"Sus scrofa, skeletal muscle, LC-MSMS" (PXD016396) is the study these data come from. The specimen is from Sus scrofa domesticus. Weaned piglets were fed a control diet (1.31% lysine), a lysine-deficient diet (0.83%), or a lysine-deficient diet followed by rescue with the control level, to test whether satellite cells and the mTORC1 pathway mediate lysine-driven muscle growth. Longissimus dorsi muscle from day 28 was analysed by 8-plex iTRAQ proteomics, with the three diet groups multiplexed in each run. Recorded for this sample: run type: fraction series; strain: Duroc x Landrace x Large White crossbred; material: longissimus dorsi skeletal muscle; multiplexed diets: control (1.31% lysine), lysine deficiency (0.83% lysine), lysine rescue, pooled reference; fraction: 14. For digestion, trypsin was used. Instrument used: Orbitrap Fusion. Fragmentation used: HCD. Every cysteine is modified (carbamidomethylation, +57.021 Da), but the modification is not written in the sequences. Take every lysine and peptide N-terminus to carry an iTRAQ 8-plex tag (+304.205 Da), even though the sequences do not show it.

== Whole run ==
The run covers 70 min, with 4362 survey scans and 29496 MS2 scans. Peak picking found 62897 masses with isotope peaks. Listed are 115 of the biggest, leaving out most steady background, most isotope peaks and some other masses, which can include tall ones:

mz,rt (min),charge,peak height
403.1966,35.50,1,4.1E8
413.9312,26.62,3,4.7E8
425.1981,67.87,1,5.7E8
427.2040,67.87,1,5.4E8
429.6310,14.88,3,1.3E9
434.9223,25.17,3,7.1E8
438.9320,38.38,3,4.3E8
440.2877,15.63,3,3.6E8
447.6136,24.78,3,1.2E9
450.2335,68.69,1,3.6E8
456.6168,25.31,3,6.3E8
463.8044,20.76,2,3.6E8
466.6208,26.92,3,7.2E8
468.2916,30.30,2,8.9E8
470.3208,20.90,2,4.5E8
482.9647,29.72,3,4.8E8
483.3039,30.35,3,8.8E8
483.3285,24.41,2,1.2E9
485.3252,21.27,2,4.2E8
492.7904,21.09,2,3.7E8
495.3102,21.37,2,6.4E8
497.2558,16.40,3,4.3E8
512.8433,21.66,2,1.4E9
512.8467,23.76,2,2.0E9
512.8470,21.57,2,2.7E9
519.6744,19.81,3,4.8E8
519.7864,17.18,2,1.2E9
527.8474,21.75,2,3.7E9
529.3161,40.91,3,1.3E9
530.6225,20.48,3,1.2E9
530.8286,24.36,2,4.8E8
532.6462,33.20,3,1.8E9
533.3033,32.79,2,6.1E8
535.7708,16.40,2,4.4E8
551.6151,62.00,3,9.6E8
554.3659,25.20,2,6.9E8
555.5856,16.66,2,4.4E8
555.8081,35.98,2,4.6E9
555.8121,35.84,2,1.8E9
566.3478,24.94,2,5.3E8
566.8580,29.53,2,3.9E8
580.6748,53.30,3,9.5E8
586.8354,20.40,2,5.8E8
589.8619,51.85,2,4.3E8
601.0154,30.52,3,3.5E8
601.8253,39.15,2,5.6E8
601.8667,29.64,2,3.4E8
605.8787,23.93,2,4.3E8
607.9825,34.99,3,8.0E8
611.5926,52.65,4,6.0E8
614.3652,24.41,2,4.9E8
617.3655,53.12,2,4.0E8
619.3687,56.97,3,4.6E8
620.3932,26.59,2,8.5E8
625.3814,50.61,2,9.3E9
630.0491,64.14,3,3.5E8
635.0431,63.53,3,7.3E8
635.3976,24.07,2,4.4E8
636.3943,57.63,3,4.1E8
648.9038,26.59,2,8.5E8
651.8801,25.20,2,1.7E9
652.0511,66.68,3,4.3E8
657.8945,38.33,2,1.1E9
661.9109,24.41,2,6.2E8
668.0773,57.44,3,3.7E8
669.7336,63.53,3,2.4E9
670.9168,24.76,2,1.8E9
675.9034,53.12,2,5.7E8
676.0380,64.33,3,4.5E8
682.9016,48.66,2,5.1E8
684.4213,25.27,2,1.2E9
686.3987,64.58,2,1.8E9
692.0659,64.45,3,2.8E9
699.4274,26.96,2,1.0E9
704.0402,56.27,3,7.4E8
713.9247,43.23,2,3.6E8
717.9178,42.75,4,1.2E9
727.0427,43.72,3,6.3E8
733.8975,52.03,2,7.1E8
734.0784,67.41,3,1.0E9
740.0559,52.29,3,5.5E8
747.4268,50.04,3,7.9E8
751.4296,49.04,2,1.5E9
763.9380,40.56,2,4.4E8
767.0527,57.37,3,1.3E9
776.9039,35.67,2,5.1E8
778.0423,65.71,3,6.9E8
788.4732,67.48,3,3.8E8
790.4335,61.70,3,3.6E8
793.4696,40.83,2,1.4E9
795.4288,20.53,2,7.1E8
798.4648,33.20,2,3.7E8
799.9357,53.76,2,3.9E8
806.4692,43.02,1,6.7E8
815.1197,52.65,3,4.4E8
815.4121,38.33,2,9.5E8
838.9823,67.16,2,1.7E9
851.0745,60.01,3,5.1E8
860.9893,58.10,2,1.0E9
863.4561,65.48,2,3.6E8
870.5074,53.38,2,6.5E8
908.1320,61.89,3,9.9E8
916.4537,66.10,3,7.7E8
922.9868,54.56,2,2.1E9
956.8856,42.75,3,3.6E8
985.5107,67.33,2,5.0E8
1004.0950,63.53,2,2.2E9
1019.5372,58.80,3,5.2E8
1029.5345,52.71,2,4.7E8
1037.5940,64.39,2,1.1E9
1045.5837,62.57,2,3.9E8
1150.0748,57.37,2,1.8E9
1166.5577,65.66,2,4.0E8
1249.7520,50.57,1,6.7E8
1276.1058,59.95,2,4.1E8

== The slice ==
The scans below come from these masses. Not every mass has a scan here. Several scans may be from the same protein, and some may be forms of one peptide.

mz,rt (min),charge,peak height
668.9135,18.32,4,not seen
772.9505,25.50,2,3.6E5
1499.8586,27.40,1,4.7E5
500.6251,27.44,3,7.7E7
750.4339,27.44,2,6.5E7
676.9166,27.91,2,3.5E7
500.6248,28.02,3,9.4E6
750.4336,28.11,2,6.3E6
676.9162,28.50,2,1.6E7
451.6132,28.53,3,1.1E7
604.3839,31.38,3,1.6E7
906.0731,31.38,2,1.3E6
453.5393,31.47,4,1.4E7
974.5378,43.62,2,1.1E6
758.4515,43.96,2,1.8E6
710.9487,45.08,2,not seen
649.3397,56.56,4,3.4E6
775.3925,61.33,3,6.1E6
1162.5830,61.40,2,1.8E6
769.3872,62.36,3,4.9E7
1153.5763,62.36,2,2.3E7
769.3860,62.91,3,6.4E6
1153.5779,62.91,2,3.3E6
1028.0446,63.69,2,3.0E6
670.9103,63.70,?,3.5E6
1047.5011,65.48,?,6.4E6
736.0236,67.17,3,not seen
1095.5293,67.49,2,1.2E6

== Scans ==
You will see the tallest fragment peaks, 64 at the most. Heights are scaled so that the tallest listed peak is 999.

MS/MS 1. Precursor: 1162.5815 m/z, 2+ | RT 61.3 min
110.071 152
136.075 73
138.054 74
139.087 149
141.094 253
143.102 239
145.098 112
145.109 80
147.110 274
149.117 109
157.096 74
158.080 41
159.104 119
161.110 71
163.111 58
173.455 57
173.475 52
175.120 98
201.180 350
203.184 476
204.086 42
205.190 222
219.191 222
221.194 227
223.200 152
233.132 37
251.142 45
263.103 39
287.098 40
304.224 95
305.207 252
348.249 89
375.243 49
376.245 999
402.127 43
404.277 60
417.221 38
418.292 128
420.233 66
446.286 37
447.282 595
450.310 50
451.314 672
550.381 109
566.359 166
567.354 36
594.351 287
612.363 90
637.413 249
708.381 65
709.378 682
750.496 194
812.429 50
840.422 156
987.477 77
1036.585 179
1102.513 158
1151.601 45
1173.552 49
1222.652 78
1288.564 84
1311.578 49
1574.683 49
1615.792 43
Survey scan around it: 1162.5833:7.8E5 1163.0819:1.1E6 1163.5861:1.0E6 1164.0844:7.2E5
Likeliest peptide: AAFDMFDADGGGDISVK
Estimated confidence: 99%
Other contenders: none close
Fragment matches:
451.314: y(1)
550.381: y(2)
637.413: y(3)
750.496: y(4)
1036.585: y(8)
1151.601: y(9)
1222.652: y(10)
1615.792: y(13)
376.245: b(1)
447.282: b(2)
594.351: b(3)
709.378: b(4)
840.422: b(5)
987.477: b(6)
1102.513: b(7)
1173.552: b(8)
1288.564: b(9)
1574.683: b(13)
348.249: a(1)
566.359: a(3)
287.098: int. DGGG
305.207: cleaved tag

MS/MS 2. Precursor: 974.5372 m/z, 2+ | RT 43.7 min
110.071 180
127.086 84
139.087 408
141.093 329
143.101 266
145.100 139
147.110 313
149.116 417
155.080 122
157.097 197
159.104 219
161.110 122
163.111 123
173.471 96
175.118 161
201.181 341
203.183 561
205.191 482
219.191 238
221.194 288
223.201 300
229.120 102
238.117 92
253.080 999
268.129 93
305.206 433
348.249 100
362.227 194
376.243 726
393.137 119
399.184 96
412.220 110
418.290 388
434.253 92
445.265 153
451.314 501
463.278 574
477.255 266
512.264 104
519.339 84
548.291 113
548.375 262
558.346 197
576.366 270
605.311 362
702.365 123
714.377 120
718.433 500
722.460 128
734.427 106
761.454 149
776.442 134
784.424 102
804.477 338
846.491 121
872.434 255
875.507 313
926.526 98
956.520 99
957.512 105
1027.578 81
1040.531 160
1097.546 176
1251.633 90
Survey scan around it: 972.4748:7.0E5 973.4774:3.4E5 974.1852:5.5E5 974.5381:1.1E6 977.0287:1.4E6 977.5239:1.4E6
Likeliest peptide: unassigned

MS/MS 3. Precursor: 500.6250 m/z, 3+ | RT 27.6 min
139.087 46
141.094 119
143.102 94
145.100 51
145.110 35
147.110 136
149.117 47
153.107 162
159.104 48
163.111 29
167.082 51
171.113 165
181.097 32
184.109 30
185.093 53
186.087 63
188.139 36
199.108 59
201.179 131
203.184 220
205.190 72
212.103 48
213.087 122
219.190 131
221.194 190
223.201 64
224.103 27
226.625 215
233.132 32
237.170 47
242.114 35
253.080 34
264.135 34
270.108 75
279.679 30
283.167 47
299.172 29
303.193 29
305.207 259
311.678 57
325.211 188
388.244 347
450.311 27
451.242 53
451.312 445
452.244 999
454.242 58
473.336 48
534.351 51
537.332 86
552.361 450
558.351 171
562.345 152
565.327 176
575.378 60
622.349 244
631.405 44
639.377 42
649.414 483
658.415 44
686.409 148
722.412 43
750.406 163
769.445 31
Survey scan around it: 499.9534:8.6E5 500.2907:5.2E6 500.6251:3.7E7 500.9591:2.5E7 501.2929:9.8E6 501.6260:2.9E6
Likeliest peptide: M(ox)LGQTPTK
Estimated confidence: 99%
Other contenders: none close
Fragment matches:
451.312: y(1)
552.361: y(2)
649.414: y(3)
325.211: y(3)++
452.244: b(1)
565.327: b(2)
622.349: b(3)
750.406: b(4)
534.351: y(2)-H2O
631.405: y(3)-H2O
558.351: b(3)-CH4SO
686.409: b(4)-CH4SO
537.332: a(2)
722.412: a(4)
171.113: int. LG
186.087: int. GQ

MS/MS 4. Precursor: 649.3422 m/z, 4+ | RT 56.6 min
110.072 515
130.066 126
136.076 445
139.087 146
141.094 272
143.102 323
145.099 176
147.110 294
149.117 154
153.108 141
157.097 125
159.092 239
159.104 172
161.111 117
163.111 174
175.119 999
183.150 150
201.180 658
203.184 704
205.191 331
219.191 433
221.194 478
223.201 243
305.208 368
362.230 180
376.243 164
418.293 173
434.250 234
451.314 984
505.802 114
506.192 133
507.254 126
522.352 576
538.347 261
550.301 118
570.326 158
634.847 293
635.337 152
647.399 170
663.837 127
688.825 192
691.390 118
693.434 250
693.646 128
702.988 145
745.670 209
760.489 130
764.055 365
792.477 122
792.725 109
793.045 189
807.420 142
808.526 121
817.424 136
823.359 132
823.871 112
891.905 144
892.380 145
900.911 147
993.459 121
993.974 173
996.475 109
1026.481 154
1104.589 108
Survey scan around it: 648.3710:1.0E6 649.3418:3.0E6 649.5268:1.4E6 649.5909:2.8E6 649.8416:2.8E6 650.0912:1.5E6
Likeliest peptide: GKSEEELAECFRIFDR
Estimated confidence: 99%
Other contenders: none close
Fragment matches:
175.119: y(1)
550.301: y(4)
507.254: y(7)++
663.837: y(10)++
900.911: y(14)++
362.230: b(1)
505.802: b(4)++
570.326: b(5)++
634.847: b(6)++
691.390: b(7)++
807.420: b(15)+++
996.475: y(7)-NH3
891.905: y(14)-H2O++

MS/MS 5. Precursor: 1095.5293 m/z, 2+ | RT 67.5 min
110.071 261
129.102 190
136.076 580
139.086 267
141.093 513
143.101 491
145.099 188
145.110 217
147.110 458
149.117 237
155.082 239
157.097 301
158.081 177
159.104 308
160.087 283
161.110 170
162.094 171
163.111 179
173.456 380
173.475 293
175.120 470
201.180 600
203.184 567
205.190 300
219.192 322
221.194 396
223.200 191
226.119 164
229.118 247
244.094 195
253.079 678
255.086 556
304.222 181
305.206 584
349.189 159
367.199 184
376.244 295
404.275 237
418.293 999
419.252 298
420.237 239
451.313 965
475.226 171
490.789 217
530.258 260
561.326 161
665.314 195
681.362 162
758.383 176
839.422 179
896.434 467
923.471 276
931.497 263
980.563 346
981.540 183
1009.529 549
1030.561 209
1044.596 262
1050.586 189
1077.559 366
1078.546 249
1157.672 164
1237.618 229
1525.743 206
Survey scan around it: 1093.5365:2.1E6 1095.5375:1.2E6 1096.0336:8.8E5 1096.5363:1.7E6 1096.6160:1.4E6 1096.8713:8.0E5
Likeliest peptide: NMDGYIDAEELAEIFR
Estimated confidence: 90%
Other contenders: none close
Fragment matches:
175.120: y(1)
1077.559: y(9)
1525.743: y(13)
419.252: b(1)
665.314: b(3)
136.076: Y immonium

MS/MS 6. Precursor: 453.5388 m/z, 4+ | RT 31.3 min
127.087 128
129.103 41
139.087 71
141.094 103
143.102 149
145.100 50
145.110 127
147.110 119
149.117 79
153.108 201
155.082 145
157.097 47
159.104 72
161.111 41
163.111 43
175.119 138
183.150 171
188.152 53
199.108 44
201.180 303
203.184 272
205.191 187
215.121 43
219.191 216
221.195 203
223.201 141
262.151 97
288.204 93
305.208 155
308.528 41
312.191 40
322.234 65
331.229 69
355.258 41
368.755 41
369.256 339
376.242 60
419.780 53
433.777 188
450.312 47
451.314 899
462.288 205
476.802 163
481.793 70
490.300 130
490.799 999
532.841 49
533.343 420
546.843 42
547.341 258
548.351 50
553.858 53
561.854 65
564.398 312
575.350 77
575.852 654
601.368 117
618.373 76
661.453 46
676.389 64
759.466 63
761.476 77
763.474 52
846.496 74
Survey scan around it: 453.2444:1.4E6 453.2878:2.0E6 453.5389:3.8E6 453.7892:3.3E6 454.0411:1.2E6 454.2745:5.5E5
Likeliest peptide: KEGGLGPLK
Estimated confidence: 99%
Other contenders: none close
Fragment matches:
451.314: y(1)
564.398: y(2)
661.453: y(3)
331.229: y(3)++
369.256: b(1)++
433.777: b(2)++
462.288: b(3)++
490.799: b(4)++
547.341: b(5)++
575.852: b(6)++
481.793: b(4)-H2O++
127.087: int. GP-CO
155.082: int. GP
305.208: cleaved tag

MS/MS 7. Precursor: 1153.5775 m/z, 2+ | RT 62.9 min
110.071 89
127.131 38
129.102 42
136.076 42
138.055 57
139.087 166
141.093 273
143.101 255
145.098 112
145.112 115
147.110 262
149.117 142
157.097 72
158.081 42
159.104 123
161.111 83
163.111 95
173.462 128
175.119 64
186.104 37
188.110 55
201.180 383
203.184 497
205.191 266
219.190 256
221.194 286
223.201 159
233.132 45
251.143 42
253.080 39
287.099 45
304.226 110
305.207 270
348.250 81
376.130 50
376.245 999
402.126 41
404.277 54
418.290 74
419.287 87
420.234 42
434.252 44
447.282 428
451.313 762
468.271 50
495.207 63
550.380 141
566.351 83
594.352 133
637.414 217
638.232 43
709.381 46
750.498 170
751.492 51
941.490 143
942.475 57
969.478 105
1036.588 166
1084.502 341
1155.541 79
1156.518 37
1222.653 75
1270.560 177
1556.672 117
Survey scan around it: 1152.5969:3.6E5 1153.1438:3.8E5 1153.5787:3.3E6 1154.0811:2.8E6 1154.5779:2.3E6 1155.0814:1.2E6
Likeliest peptide: AAFDMFD(-h2o)ADGGGDISVK
Estimated confidence: 40%
Other contenders: AAFD(-h2o)MFDADGGGDISVK (prob. 20%)
Fragment matches, taking the likeliest candidate:
451.313: y(1)
550.380: y(2)
637.414: y(3)
750.498: y(4)
1036.588: y(8)
1222.653: y(10)
376.245: b(1)
447.282: b(2)
594.352: b(3)
709.381: b(4)
1084.502: b(7)
1155.541: b(8)
1270.560: b(9)
1556.672: b(13)
969.478: b(6)-H2O
348.250: a(1)
419.287: a(2)
566.351: a(3)
287.099: int. DGGG
376.130: int. MFD(-h2o)

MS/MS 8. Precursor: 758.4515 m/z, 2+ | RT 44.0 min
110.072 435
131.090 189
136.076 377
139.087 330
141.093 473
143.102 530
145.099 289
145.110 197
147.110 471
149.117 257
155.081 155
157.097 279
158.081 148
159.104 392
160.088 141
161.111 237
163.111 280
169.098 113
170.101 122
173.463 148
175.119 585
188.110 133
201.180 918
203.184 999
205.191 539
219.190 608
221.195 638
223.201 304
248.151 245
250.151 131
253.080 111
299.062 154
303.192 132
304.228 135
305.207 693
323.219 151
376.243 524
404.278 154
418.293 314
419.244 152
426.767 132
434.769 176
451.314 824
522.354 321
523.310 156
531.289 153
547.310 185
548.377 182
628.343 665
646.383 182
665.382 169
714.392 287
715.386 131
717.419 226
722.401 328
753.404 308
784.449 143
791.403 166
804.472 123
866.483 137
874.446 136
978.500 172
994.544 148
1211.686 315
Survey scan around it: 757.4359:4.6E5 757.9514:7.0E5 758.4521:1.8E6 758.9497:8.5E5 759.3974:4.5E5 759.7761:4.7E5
Likeliest peptide: AFTELQAK
Estimated confidence: 90%
Other contenders: none close
Fragment matches:
451.314: y(1)
522.354: y(2)
376.243: b(1)
523.310: b(2)
753.404: b(4)
866.483: b(5)
994.544: b(6)
305.207: cleaved tag

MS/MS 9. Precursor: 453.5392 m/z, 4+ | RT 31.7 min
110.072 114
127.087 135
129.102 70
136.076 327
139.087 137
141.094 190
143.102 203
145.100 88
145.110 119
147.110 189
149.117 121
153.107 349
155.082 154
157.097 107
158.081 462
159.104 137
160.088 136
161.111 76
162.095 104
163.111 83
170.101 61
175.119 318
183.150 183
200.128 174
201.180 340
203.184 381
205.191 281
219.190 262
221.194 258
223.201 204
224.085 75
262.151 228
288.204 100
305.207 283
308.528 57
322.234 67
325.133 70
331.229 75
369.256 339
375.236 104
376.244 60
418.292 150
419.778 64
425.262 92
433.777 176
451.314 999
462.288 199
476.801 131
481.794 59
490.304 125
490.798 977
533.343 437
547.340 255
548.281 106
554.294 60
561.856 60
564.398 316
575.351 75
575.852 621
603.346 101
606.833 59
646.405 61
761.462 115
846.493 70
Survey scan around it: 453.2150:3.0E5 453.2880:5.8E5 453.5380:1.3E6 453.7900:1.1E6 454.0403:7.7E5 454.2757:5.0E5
The same precursor as scan 6 and at about the same time. Shared peaks include scan 6's b(2)++, b(3)++, b(4)++, b(5)++, b(6)++, y(1), y(2) and y(3)++.
Likeliest peptide: KEGGLGPLK
Estimated confidence: 99%
Other contenders: none close
Fragment matches:
451.314: y(1)
564.398: y(2)
331.229: y(3)++
369.256: b(1)++
433.777: b(2)++
462.288: b(3)++
490.798: b(4)++
547.340: b(5)++
575.852: b(6)++
425.262: b(2)-NH3++
481.794: b(4)-H2O++
305.207: cleaved tag

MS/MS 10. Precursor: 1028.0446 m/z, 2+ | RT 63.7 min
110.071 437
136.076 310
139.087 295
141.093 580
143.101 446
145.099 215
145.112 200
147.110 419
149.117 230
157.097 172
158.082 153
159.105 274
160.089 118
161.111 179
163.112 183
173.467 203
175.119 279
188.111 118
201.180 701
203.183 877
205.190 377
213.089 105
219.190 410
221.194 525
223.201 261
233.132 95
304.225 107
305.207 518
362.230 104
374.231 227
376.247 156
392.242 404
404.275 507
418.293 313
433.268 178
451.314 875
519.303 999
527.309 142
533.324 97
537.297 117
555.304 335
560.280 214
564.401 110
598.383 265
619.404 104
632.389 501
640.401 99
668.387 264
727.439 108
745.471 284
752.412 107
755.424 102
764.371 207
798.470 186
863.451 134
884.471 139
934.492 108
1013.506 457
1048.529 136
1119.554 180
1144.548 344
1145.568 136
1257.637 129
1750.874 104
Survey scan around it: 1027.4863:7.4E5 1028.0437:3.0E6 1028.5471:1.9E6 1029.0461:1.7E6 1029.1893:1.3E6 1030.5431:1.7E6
Likeliest peptide: SYLSEEMIAEFK
Estimated confidence: 99%
Other contenders: none close
Fragment matches:
451.314: y(1)
598.383: y(2)
727.439: y(3)
798.470: y(4)
392.242: b(1)
555.304: b(2)
668.387: b(3)
755.424: b(4)
884.471: b(5)
1013.506: b(6)
1144.548: b(7)
1257.637: b(8)
537.297: b(2)-H2O
527.309: a(2)
640.401: a(3)
136.076: Y immonium

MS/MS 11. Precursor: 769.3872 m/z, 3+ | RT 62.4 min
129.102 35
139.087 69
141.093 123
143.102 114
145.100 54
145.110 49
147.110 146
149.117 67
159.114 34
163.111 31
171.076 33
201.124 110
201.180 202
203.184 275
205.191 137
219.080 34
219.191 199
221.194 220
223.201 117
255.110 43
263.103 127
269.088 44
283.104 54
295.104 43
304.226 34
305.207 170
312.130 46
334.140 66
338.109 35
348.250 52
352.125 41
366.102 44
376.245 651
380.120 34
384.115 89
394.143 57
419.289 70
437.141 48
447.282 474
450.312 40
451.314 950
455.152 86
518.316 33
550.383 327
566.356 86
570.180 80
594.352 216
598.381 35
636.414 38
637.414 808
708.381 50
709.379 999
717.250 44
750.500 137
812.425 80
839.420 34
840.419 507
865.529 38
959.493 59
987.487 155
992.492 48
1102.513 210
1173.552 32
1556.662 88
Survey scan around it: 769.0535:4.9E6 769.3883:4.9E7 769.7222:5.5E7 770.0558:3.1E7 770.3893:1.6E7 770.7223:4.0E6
Relative to scan 1, the neutral mass is about 18.01 Da lighter. Recurring here: that scan's b(5), b(6), b(7), b(8), y(1), y(2), y(3) and y(4). Shifted by that mass: scan 1's b(13) to 1556.662.
Likeliest peptide: AAFDMFDAD(-h2o)GGGDISVK
Estimated confidence: 75%
Other contenders: AAFDMFDADGGGD(-h2o)ISVK (prob. 10%)
Fragment matches, taking the likeliest candidate:
451.314: y(1)
550.383: y(2)
637.414: y(3)
750.500: y(4)
865.529: y(5)
376.245: b(1)
447.282: b(2)
594.352: b(3)
709.379: b(4)
840.419: b(5)
987.487: b(6)
1102.513: b(7)
1173.552: b(8)
1556.662: b(13)
348.250: a(1)
419.289: a(2)
566.356: a(3)
812.425: a(5)
959.493: a(6)
201.124: int. IS
263.103: int. FD
269.088: int. D(-h2o)GGG
283.104: int. AD(-h2o)GG
334.140: int. AFD
394.143: int. FDM

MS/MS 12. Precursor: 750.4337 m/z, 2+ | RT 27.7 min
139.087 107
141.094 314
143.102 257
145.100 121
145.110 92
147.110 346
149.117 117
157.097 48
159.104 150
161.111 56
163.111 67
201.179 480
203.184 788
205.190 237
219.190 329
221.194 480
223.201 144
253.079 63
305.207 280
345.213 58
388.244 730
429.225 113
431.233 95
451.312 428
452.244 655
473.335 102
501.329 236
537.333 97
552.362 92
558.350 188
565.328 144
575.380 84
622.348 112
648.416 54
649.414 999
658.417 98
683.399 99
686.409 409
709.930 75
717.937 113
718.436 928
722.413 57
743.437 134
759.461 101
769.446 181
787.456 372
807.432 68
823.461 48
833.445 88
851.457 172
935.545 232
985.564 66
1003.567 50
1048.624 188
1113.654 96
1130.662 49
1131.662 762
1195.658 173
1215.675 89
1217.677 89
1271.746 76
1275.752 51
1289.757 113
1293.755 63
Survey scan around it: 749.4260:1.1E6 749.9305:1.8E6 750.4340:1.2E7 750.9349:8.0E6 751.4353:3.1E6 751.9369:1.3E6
The same neutral mass as scan 3, in a different charge state and at about the same time. Shared peaks include scan 3's b(1), b(2), b(3), y(1), y(2) and y(3).
Likeliest peptide: M(ox)LGQTPTK
Estimated confidence: 99%
Other contenders: none close
Fragment matches:
451.312: y(1)
552.362: y(2)
649.414: y(3)
935.545: y(6)
1048.624: y(7)
452.244: b(1)
565.328: b(2)
622.348: b(3)
851.457: b(5)
501.329: b(2)-CH4SO
558.350: b(3)-CH4SO
686.409: b(4)-CH4SO
787.456: b(5)-CH4SO
833.445: b(5)-H2O
537.333: a(2)
823.461: a(5)
718.436: precursor-CH4SO++

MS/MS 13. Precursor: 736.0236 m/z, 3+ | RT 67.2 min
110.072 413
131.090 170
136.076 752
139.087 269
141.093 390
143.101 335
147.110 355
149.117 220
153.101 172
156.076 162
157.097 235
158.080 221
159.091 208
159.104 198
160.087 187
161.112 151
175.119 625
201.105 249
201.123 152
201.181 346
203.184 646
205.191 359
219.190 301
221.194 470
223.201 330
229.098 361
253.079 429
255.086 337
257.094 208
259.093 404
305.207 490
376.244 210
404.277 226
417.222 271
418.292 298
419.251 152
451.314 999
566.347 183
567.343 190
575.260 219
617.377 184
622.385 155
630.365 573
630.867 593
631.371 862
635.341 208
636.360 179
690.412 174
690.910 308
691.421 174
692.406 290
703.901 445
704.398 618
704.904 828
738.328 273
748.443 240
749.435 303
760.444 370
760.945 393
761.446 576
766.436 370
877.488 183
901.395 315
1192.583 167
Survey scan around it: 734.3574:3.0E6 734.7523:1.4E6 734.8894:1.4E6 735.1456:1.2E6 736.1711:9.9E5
Likeliest peptide: NM(ox)DGYIDAEELAEIFR
Estimated confidence: 90%
Other contenders: none close
Fragment matches:
175.119: y(1)
635.341: y(5)
748.443: y(6)
877.488: y(7)
1192.583: y(10)
419.251: b(1)
738.328: b(4)
901.395: b(5)
136.076: Y immonium

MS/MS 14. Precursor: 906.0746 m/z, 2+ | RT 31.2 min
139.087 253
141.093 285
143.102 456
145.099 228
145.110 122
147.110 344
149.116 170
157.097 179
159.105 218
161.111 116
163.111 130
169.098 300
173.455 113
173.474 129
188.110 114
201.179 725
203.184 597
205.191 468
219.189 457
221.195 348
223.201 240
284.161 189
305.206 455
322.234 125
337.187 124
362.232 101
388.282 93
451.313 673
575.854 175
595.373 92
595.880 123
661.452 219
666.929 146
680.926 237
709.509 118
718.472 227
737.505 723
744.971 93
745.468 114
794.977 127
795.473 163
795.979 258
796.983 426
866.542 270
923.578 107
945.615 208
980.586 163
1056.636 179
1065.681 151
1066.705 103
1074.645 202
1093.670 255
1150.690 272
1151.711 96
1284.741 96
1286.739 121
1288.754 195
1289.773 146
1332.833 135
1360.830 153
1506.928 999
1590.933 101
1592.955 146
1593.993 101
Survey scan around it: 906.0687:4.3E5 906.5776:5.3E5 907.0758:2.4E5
Same neutral mass as scan 6, at another charge and at about the same time. The peaks in common include that scan's b(6)++, y(1) and y(3).
Likeliest peptide: KEGGLGPLK
Estimated confidence: 99%
Other contenders: none close
Fragment matches:
451.313: y(1)
661.452: y(3)
718.472: y(4)
945.615: y(7)
1074.645: y(8)
737.505: b(1)
866.542: b(2)
923.578: b(3)
980.586: b(4)
1093.670: b(5)
1150.690: b(6)
575.854: b(6)++
1360.830: b(8)
680.926: b(8)++
1056.636: y(8)-H2O
709.509: a(1)
1065.681: a(5)
1332.833: a(8)

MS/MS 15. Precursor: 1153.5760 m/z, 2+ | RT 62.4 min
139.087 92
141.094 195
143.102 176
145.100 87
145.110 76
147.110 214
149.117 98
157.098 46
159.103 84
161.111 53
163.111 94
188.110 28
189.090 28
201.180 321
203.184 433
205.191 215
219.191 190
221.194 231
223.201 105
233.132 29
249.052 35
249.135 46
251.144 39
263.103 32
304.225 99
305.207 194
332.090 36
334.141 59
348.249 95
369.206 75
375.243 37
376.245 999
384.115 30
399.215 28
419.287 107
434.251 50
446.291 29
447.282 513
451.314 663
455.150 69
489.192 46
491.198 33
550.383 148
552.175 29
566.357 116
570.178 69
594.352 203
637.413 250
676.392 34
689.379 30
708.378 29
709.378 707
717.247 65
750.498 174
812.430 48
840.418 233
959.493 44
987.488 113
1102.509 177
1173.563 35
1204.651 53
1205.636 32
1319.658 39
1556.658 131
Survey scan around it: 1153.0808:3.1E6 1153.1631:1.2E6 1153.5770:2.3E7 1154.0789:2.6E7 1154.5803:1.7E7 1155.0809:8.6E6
Likeliest peptide: AAFDMFDAD(-h2o)GGGDISVK
Estimated confidence: 45%
Other contenders: AAFDMFDADGGGD(-h2o)ISVK (prob. 40%)
Fragment matches, taking the likeliest candidate:
451.314: y(1)
550.383: y(2)
637.413: y(3)
750.498: y(4)
1204.651: y(10)
1319.658: y(11)
376.245: b(1)
447.282: b(2)
594.352: b(3)
709.378: b(4)
840.418: b(5)
987.488: b(6)
1102.509: b(7)
1173.563: b(8)
1556.658: b(13)
348.249: a(1)
419.287: a(2)
566.357: a(3)
959.493: a(6)
263.103: int. FD

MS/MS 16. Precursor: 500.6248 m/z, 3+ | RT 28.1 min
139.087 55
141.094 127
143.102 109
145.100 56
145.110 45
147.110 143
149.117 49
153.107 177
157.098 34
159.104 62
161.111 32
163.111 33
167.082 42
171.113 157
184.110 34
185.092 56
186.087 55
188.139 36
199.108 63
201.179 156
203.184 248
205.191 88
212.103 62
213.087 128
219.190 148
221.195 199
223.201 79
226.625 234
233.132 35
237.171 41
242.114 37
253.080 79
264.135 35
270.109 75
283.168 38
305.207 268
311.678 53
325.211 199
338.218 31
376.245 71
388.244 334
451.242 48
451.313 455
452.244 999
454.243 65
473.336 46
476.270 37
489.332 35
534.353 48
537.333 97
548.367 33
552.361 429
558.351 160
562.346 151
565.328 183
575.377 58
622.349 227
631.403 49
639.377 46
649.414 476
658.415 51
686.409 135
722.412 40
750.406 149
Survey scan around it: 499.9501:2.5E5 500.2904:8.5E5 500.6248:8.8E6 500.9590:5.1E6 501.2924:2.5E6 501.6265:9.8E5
The same neutral mass as scan 12, at another charge and at about the same time. The peaks in common include that scan's b(1), b(2), b(3), y(1), y(2) and y(3).
Likeliest peptide: M(ox)LGQTPTK
Estimated confidence: 99%
Other contenders: none close
Fragment matches:
451.313: y(1)
552.361: y(2)
649.414: y(3)
325.211: y(3)++
452.244: b(1)
565.328: b(2)
622.349: b(3)
750.406: b(4)
534.353: y(2)-H2O
631.403: y(3)-H2O
558.351: b(3)-CH4SO
686.409: b(4)-CH4SO
537.333: a(2)
722.412: a(4)
171.113: int. LG
186.087: int. GQ

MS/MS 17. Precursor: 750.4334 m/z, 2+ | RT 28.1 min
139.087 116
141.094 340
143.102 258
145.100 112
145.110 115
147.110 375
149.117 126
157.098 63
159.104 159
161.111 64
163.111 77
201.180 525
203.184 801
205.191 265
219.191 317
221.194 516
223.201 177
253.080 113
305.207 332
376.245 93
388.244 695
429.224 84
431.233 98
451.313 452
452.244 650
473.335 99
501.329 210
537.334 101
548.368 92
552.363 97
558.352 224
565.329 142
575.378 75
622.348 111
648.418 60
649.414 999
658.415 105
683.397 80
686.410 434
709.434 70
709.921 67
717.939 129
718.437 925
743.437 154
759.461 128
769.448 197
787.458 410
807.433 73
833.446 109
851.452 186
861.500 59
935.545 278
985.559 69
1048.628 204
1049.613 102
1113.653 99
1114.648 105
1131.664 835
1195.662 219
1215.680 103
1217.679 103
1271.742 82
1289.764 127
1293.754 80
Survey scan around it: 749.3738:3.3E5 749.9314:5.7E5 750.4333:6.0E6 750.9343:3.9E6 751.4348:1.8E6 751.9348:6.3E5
Same neutral mass as scan 16, in a different charge state and at about the same time. Recurring here: that scan's b(1), b(2), b(3), y(1), y(2) and y(3).
Likeliest peptide: M(ox)LGQTPTK
Estimated confidence: 99%
Other contenders: none close
Fragment matches:
451.313: y(1)
552.363: y(2)
649.414: y(3)
935.545: y(6)
1048.628: y(7)
452.244: b(1)
565.329: b(2)
622.348: b(3)
851.452: b(5)
861.500: y(5)-NH3
501.329: b(2)-CH4SO
558.352: b(3)-CH4SO
686.410: b(4)-CH4SO
787.458: b(5)-CH4SO
833.446: b(5)-H2O
985.559: b(7)-CH4SO
537.334: a(2)
718.437: precursor-CH4SO++

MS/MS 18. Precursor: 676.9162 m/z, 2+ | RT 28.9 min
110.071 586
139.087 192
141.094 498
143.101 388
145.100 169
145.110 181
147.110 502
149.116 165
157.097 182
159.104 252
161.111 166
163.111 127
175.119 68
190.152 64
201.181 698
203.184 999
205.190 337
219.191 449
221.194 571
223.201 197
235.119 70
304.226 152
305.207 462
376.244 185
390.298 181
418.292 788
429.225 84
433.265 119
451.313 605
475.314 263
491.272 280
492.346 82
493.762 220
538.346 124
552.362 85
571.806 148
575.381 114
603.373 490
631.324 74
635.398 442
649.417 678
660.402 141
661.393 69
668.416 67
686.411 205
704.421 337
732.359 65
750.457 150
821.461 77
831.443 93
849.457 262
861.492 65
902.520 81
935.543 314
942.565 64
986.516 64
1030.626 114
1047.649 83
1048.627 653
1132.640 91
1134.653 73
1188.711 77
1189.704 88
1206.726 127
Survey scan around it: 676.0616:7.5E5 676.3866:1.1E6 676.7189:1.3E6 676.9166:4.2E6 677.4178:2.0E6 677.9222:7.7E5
Compared with scan 17, the neutral mass is about 147.03 Da lighter. Recurring here: that scan's y(1), y(2), y(3) and y(6). Shifted by that mass: scan 17's b(2) to 418.292 (b(1) here), b(3) to 475.314 (b(2) here), b(5) to 704.421 (b(4) here).
Likeliest peptide: LGQTPTK
Estimated confidence: 99%
Other contenders: none close
Fragment matches:
451.313: y(1)
552.362: y(2)
649.417: y(3)
750.457: y(4)
935.543: y(6)
418.292: b(1)
475.314: b(2)
603.373: b(3)
704.421: b(4)
902.520: b(6)
861.492: y(5)-NH3
686.411: b(4)-H2O
390.298: a(1)
575.381: a(3)

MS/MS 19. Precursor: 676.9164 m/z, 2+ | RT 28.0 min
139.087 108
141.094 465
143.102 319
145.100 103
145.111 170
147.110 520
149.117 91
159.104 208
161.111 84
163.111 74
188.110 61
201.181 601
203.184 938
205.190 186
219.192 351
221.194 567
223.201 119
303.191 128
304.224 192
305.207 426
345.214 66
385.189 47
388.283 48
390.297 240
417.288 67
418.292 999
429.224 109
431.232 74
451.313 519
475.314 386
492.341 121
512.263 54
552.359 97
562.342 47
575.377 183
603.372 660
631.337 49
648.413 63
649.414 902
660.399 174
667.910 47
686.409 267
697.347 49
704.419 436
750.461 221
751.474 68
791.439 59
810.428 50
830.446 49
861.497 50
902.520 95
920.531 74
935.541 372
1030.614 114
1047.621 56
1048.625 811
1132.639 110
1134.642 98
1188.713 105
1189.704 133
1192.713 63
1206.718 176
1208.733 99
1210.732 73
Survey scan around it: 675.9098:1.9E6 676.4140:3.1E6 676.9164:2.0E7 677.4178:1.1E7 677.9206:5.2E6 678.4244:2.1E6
Same precursor as scan 18. The peaks in common include that scan's b(3), b(4), b(6), y(1), y(2), y(3), y(4) and y(6).
Likeliest peptide: LGQTPTK
Estimated confidence: 99%
Other contenders: none close
Fragment matches:
451.313: y(1)
552.359: y(2)
649.414: y(3)
750.461: y(4)
935.541: y(6)
418.292: b(1)
475.314: b(2)
603.372: b(3)
704.419: b(4)
902.520: b(6)
861.497: y(5)-NH3
686.409: b(4)-H2O
390.297: a(1)
575.377: a(3)
667.910: precursor-H2O++

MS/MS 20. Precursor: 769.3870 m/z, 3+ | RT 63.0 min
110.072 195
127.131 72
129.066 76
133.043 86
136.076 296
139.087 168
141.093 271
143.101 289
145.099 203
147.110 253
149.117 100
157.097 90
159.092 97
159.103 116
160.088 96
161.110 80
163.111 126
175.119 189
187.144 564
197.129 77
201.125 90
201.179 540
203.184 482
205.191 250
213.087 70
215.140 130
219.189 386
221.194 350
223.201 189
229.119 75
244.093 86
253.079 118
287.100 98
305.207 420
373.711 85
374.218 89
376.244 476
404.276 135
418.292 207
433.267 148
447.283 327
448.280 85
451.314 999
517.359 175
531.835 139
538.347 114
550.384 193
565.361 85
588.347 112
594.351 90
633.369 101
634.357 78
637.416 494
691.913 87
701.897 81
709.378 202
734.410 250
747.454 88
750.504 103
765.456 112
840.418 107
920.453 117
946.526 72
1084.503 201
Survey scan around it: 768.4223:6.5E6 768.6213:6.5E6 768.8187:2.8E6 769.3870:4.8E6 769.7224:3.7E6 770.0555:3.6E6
Against scan 1, the neutral mass is about 18.01 Da lighter. The peaks in common include that scan's b(2), b(3), b(4), b(5), y(1), y(2), y(3) and y(4). Shifted by that mass: scan 1's b(7) to 1084.503.
Likeliest peptide: AAFDMFD(-h2o)ADGGGDISVK
Estimated confidence: 80%
Other contenders: none close
Fragment matches:
451.314: y(1)
550.384: y(2)
637.416: y(3)
750.504: y(4)
433.267: y(5)++
376.244: b(1)
447.283: b(2)
594.351: b(3)
709.378: b(4)
840.418: b(5)
1084.503: b(7)
244.093: int. ADG

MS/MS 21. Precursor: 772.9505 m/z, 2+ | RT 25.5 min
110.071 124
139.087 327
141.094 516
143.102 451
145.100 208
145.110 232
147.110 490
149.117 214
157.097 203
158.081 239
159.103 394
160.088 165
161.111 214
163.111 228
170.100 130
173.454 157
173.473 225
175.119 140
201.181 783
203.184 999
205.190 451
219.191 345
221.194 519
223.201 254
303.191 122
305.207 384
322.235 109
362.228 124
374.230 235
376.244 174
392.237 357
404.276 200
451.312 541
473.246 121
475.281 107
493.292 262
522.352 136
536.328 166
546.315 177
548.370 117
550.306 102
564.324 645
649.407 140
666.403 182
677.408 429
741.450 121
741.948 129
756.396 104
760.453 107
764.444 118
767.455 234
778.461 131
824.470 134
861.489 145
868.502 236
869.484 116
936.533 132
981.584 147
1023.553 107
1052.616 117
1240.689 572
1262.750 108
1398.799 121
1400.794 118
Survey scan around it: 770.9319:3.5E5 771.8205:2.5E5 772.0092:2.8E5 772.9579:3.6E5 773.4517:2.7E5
Likeliest peptide: STAITTGSAK
Estimated confidence: 99%
Other contenders: none close
Fragment matches:
451.312: y(1)
522.352: y(2)
666.403: y(4)
767.455: y(5)
868.502: y(6)
981.584: y(7)
1052.616: y(8)
392.237: b(1)
493.292: b(2)
564.324: b(3)
677.408: b(4)
778.461: b(5)
936.533: b(7)
1023.553: b(8)
475.281: b(2)-H2O
546.315: b(3)-H2O
760.453: b(5)-H2O
861.489: b(6)-H2O
536.328: a(3)
764.444: precursor-NH3++

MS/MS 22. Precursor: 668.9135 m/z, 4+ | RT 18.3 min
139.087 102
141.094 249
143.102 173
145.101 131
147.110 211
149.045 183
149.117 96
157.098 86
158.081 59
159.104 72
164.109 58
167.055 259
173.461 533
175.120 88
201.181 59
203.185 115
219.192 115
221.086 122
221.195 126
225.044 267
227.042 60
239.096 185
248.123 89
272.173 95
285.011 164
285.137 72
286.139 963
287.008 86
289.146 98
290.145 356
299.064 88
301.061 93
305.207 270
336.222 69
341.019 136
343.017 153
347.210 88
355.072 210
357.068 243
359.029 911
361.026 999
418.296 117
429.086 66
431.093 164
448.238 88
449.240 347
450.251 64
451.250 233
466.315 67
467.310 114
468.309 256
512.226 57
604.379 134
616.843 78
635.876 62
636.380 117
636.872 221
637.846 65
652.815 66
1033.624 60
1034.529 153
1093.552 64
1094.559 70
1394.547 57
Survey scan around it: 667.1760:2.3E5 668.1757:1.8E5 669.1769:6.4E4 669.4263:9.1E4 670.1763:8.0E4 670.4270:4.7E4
Likeliest peptide: unknown

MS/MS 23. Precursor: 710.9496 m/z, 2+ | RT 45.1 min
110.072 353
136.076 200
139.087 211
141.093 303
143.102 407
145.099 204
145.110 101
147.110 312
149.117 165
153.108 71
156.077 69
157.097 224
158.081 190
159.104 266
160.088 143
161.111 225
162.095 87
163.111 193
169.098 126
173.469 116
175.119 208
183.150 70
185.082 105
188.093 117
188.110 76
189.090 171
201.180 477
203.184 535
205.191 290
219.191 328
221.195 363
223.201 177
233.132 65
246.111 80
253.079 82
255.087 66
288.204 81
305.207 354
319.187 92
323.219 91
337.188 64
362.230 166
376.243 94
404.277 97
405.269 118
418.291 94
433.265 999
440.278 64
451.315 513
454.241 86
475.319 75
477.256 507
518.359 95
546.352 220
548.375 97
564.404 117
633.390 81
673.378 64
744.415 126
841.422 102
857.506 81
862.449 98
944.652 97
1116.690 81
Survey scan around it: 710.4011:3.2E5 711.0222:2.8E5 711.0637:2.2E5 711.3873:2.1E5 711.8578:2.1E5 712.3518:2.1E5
Likeliest peptide: GDPVAILK
Estimated confidence: 70%
Other contenders: none close
Fragment matches:
451.315: y(1)
564.404: y(2)
944.652: y(6)
362.230: b(1)
477.256: b(2)
673.378: b(4)
744.415: b(5)
857.506: b(6)

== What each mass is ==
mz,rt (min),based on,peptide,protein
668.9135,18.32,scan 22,not assigned,-
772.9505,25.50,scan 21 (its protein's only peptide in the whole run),STAITTGSAK,RALY (rests on one peptide)
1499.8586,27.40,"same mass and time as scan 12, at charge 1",M(ox)LGQTPTK,TNNC2
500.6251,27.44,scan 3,M(ox)LGQTPTK,TNNC2
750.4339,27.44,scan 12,M(ox)LGQTPTK,TNNC2
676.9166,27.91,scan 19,LGQTPTK,TNNC2
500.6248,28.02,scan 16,M(ox)LGQTPTK,TNNC2
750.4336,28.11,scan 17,M(ox)LGQTPTK,TNNC2
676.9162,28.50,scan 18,LGQTPTK,TNNC2
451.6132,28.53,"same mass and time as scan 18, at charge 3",LGQTPTK,TNNC2
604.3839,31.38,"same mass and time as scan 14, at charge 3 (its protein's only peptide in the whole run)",KEGGLGPLK,PRDX2 (rests on one peptide)
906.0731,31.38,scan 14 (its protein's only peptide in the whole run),KEGGLGPLK,PRDX2 (rests on one peptide)
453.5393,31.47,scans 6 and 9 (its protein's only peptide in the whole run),KEGGLGPLK,PRDX2 (rests on one peptide)
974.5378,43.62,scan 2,not assigned,-
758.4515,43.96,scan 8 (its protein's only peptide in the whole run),AFTELQAK,Prefoldin subunit 1 (A0A8D0ME84) (rests on one peptide)
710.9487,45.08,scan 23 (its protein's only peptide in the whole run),GDPVAILK (uncertain),"RRBP1, if the peptide is right (rests on one peptide)"
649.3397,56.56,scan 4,GKSEEELAECFRIFDR,TNNC2
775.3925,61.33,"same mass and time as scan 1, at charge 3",AAFDMFDADGGGDISVK,TNNC2
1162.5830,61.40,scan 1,AAFDMFDADGGGDISVK,TNNC2
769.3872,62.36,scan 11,AAFDMFDAD(-h2o)GGGDISVK (site uncertain),TNNC2
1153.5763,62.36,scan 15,AAFDMFDAD(-h2o)GGGDISVK (site uncertain),TNNC2
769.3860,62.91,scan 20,AAFDMFD(-h2o)ADGGGDISVK (uncertain),"TNNC2, if the peptide is right"
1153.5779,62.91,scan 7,AAFDMFD(-h2o)ADGGGDISVK (only a guess),"TNNC2, if the peptide is right"
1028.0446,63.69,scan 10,SYLSEEMIAEFK,TNNC2
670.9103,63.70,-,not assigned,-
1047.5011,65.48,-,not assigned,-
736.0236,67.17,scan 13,NM(ox)DGYIDAEELAEIFR,TNNC2
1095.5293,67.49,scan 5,NMDGYIDAEELAEIFR,TNNC2

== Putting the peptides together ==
- Scans 1, 3, 4, 5, 10, 11, 12, 13, 15, 16, 17, 18 and 19: 6 peptides of Troponin C, skeletal muscle (TNNC2, P02587). These scans cover residues 9-37, 45-52 and 89-120 of its 159 residues. Scans 7 and 20 may belong here too.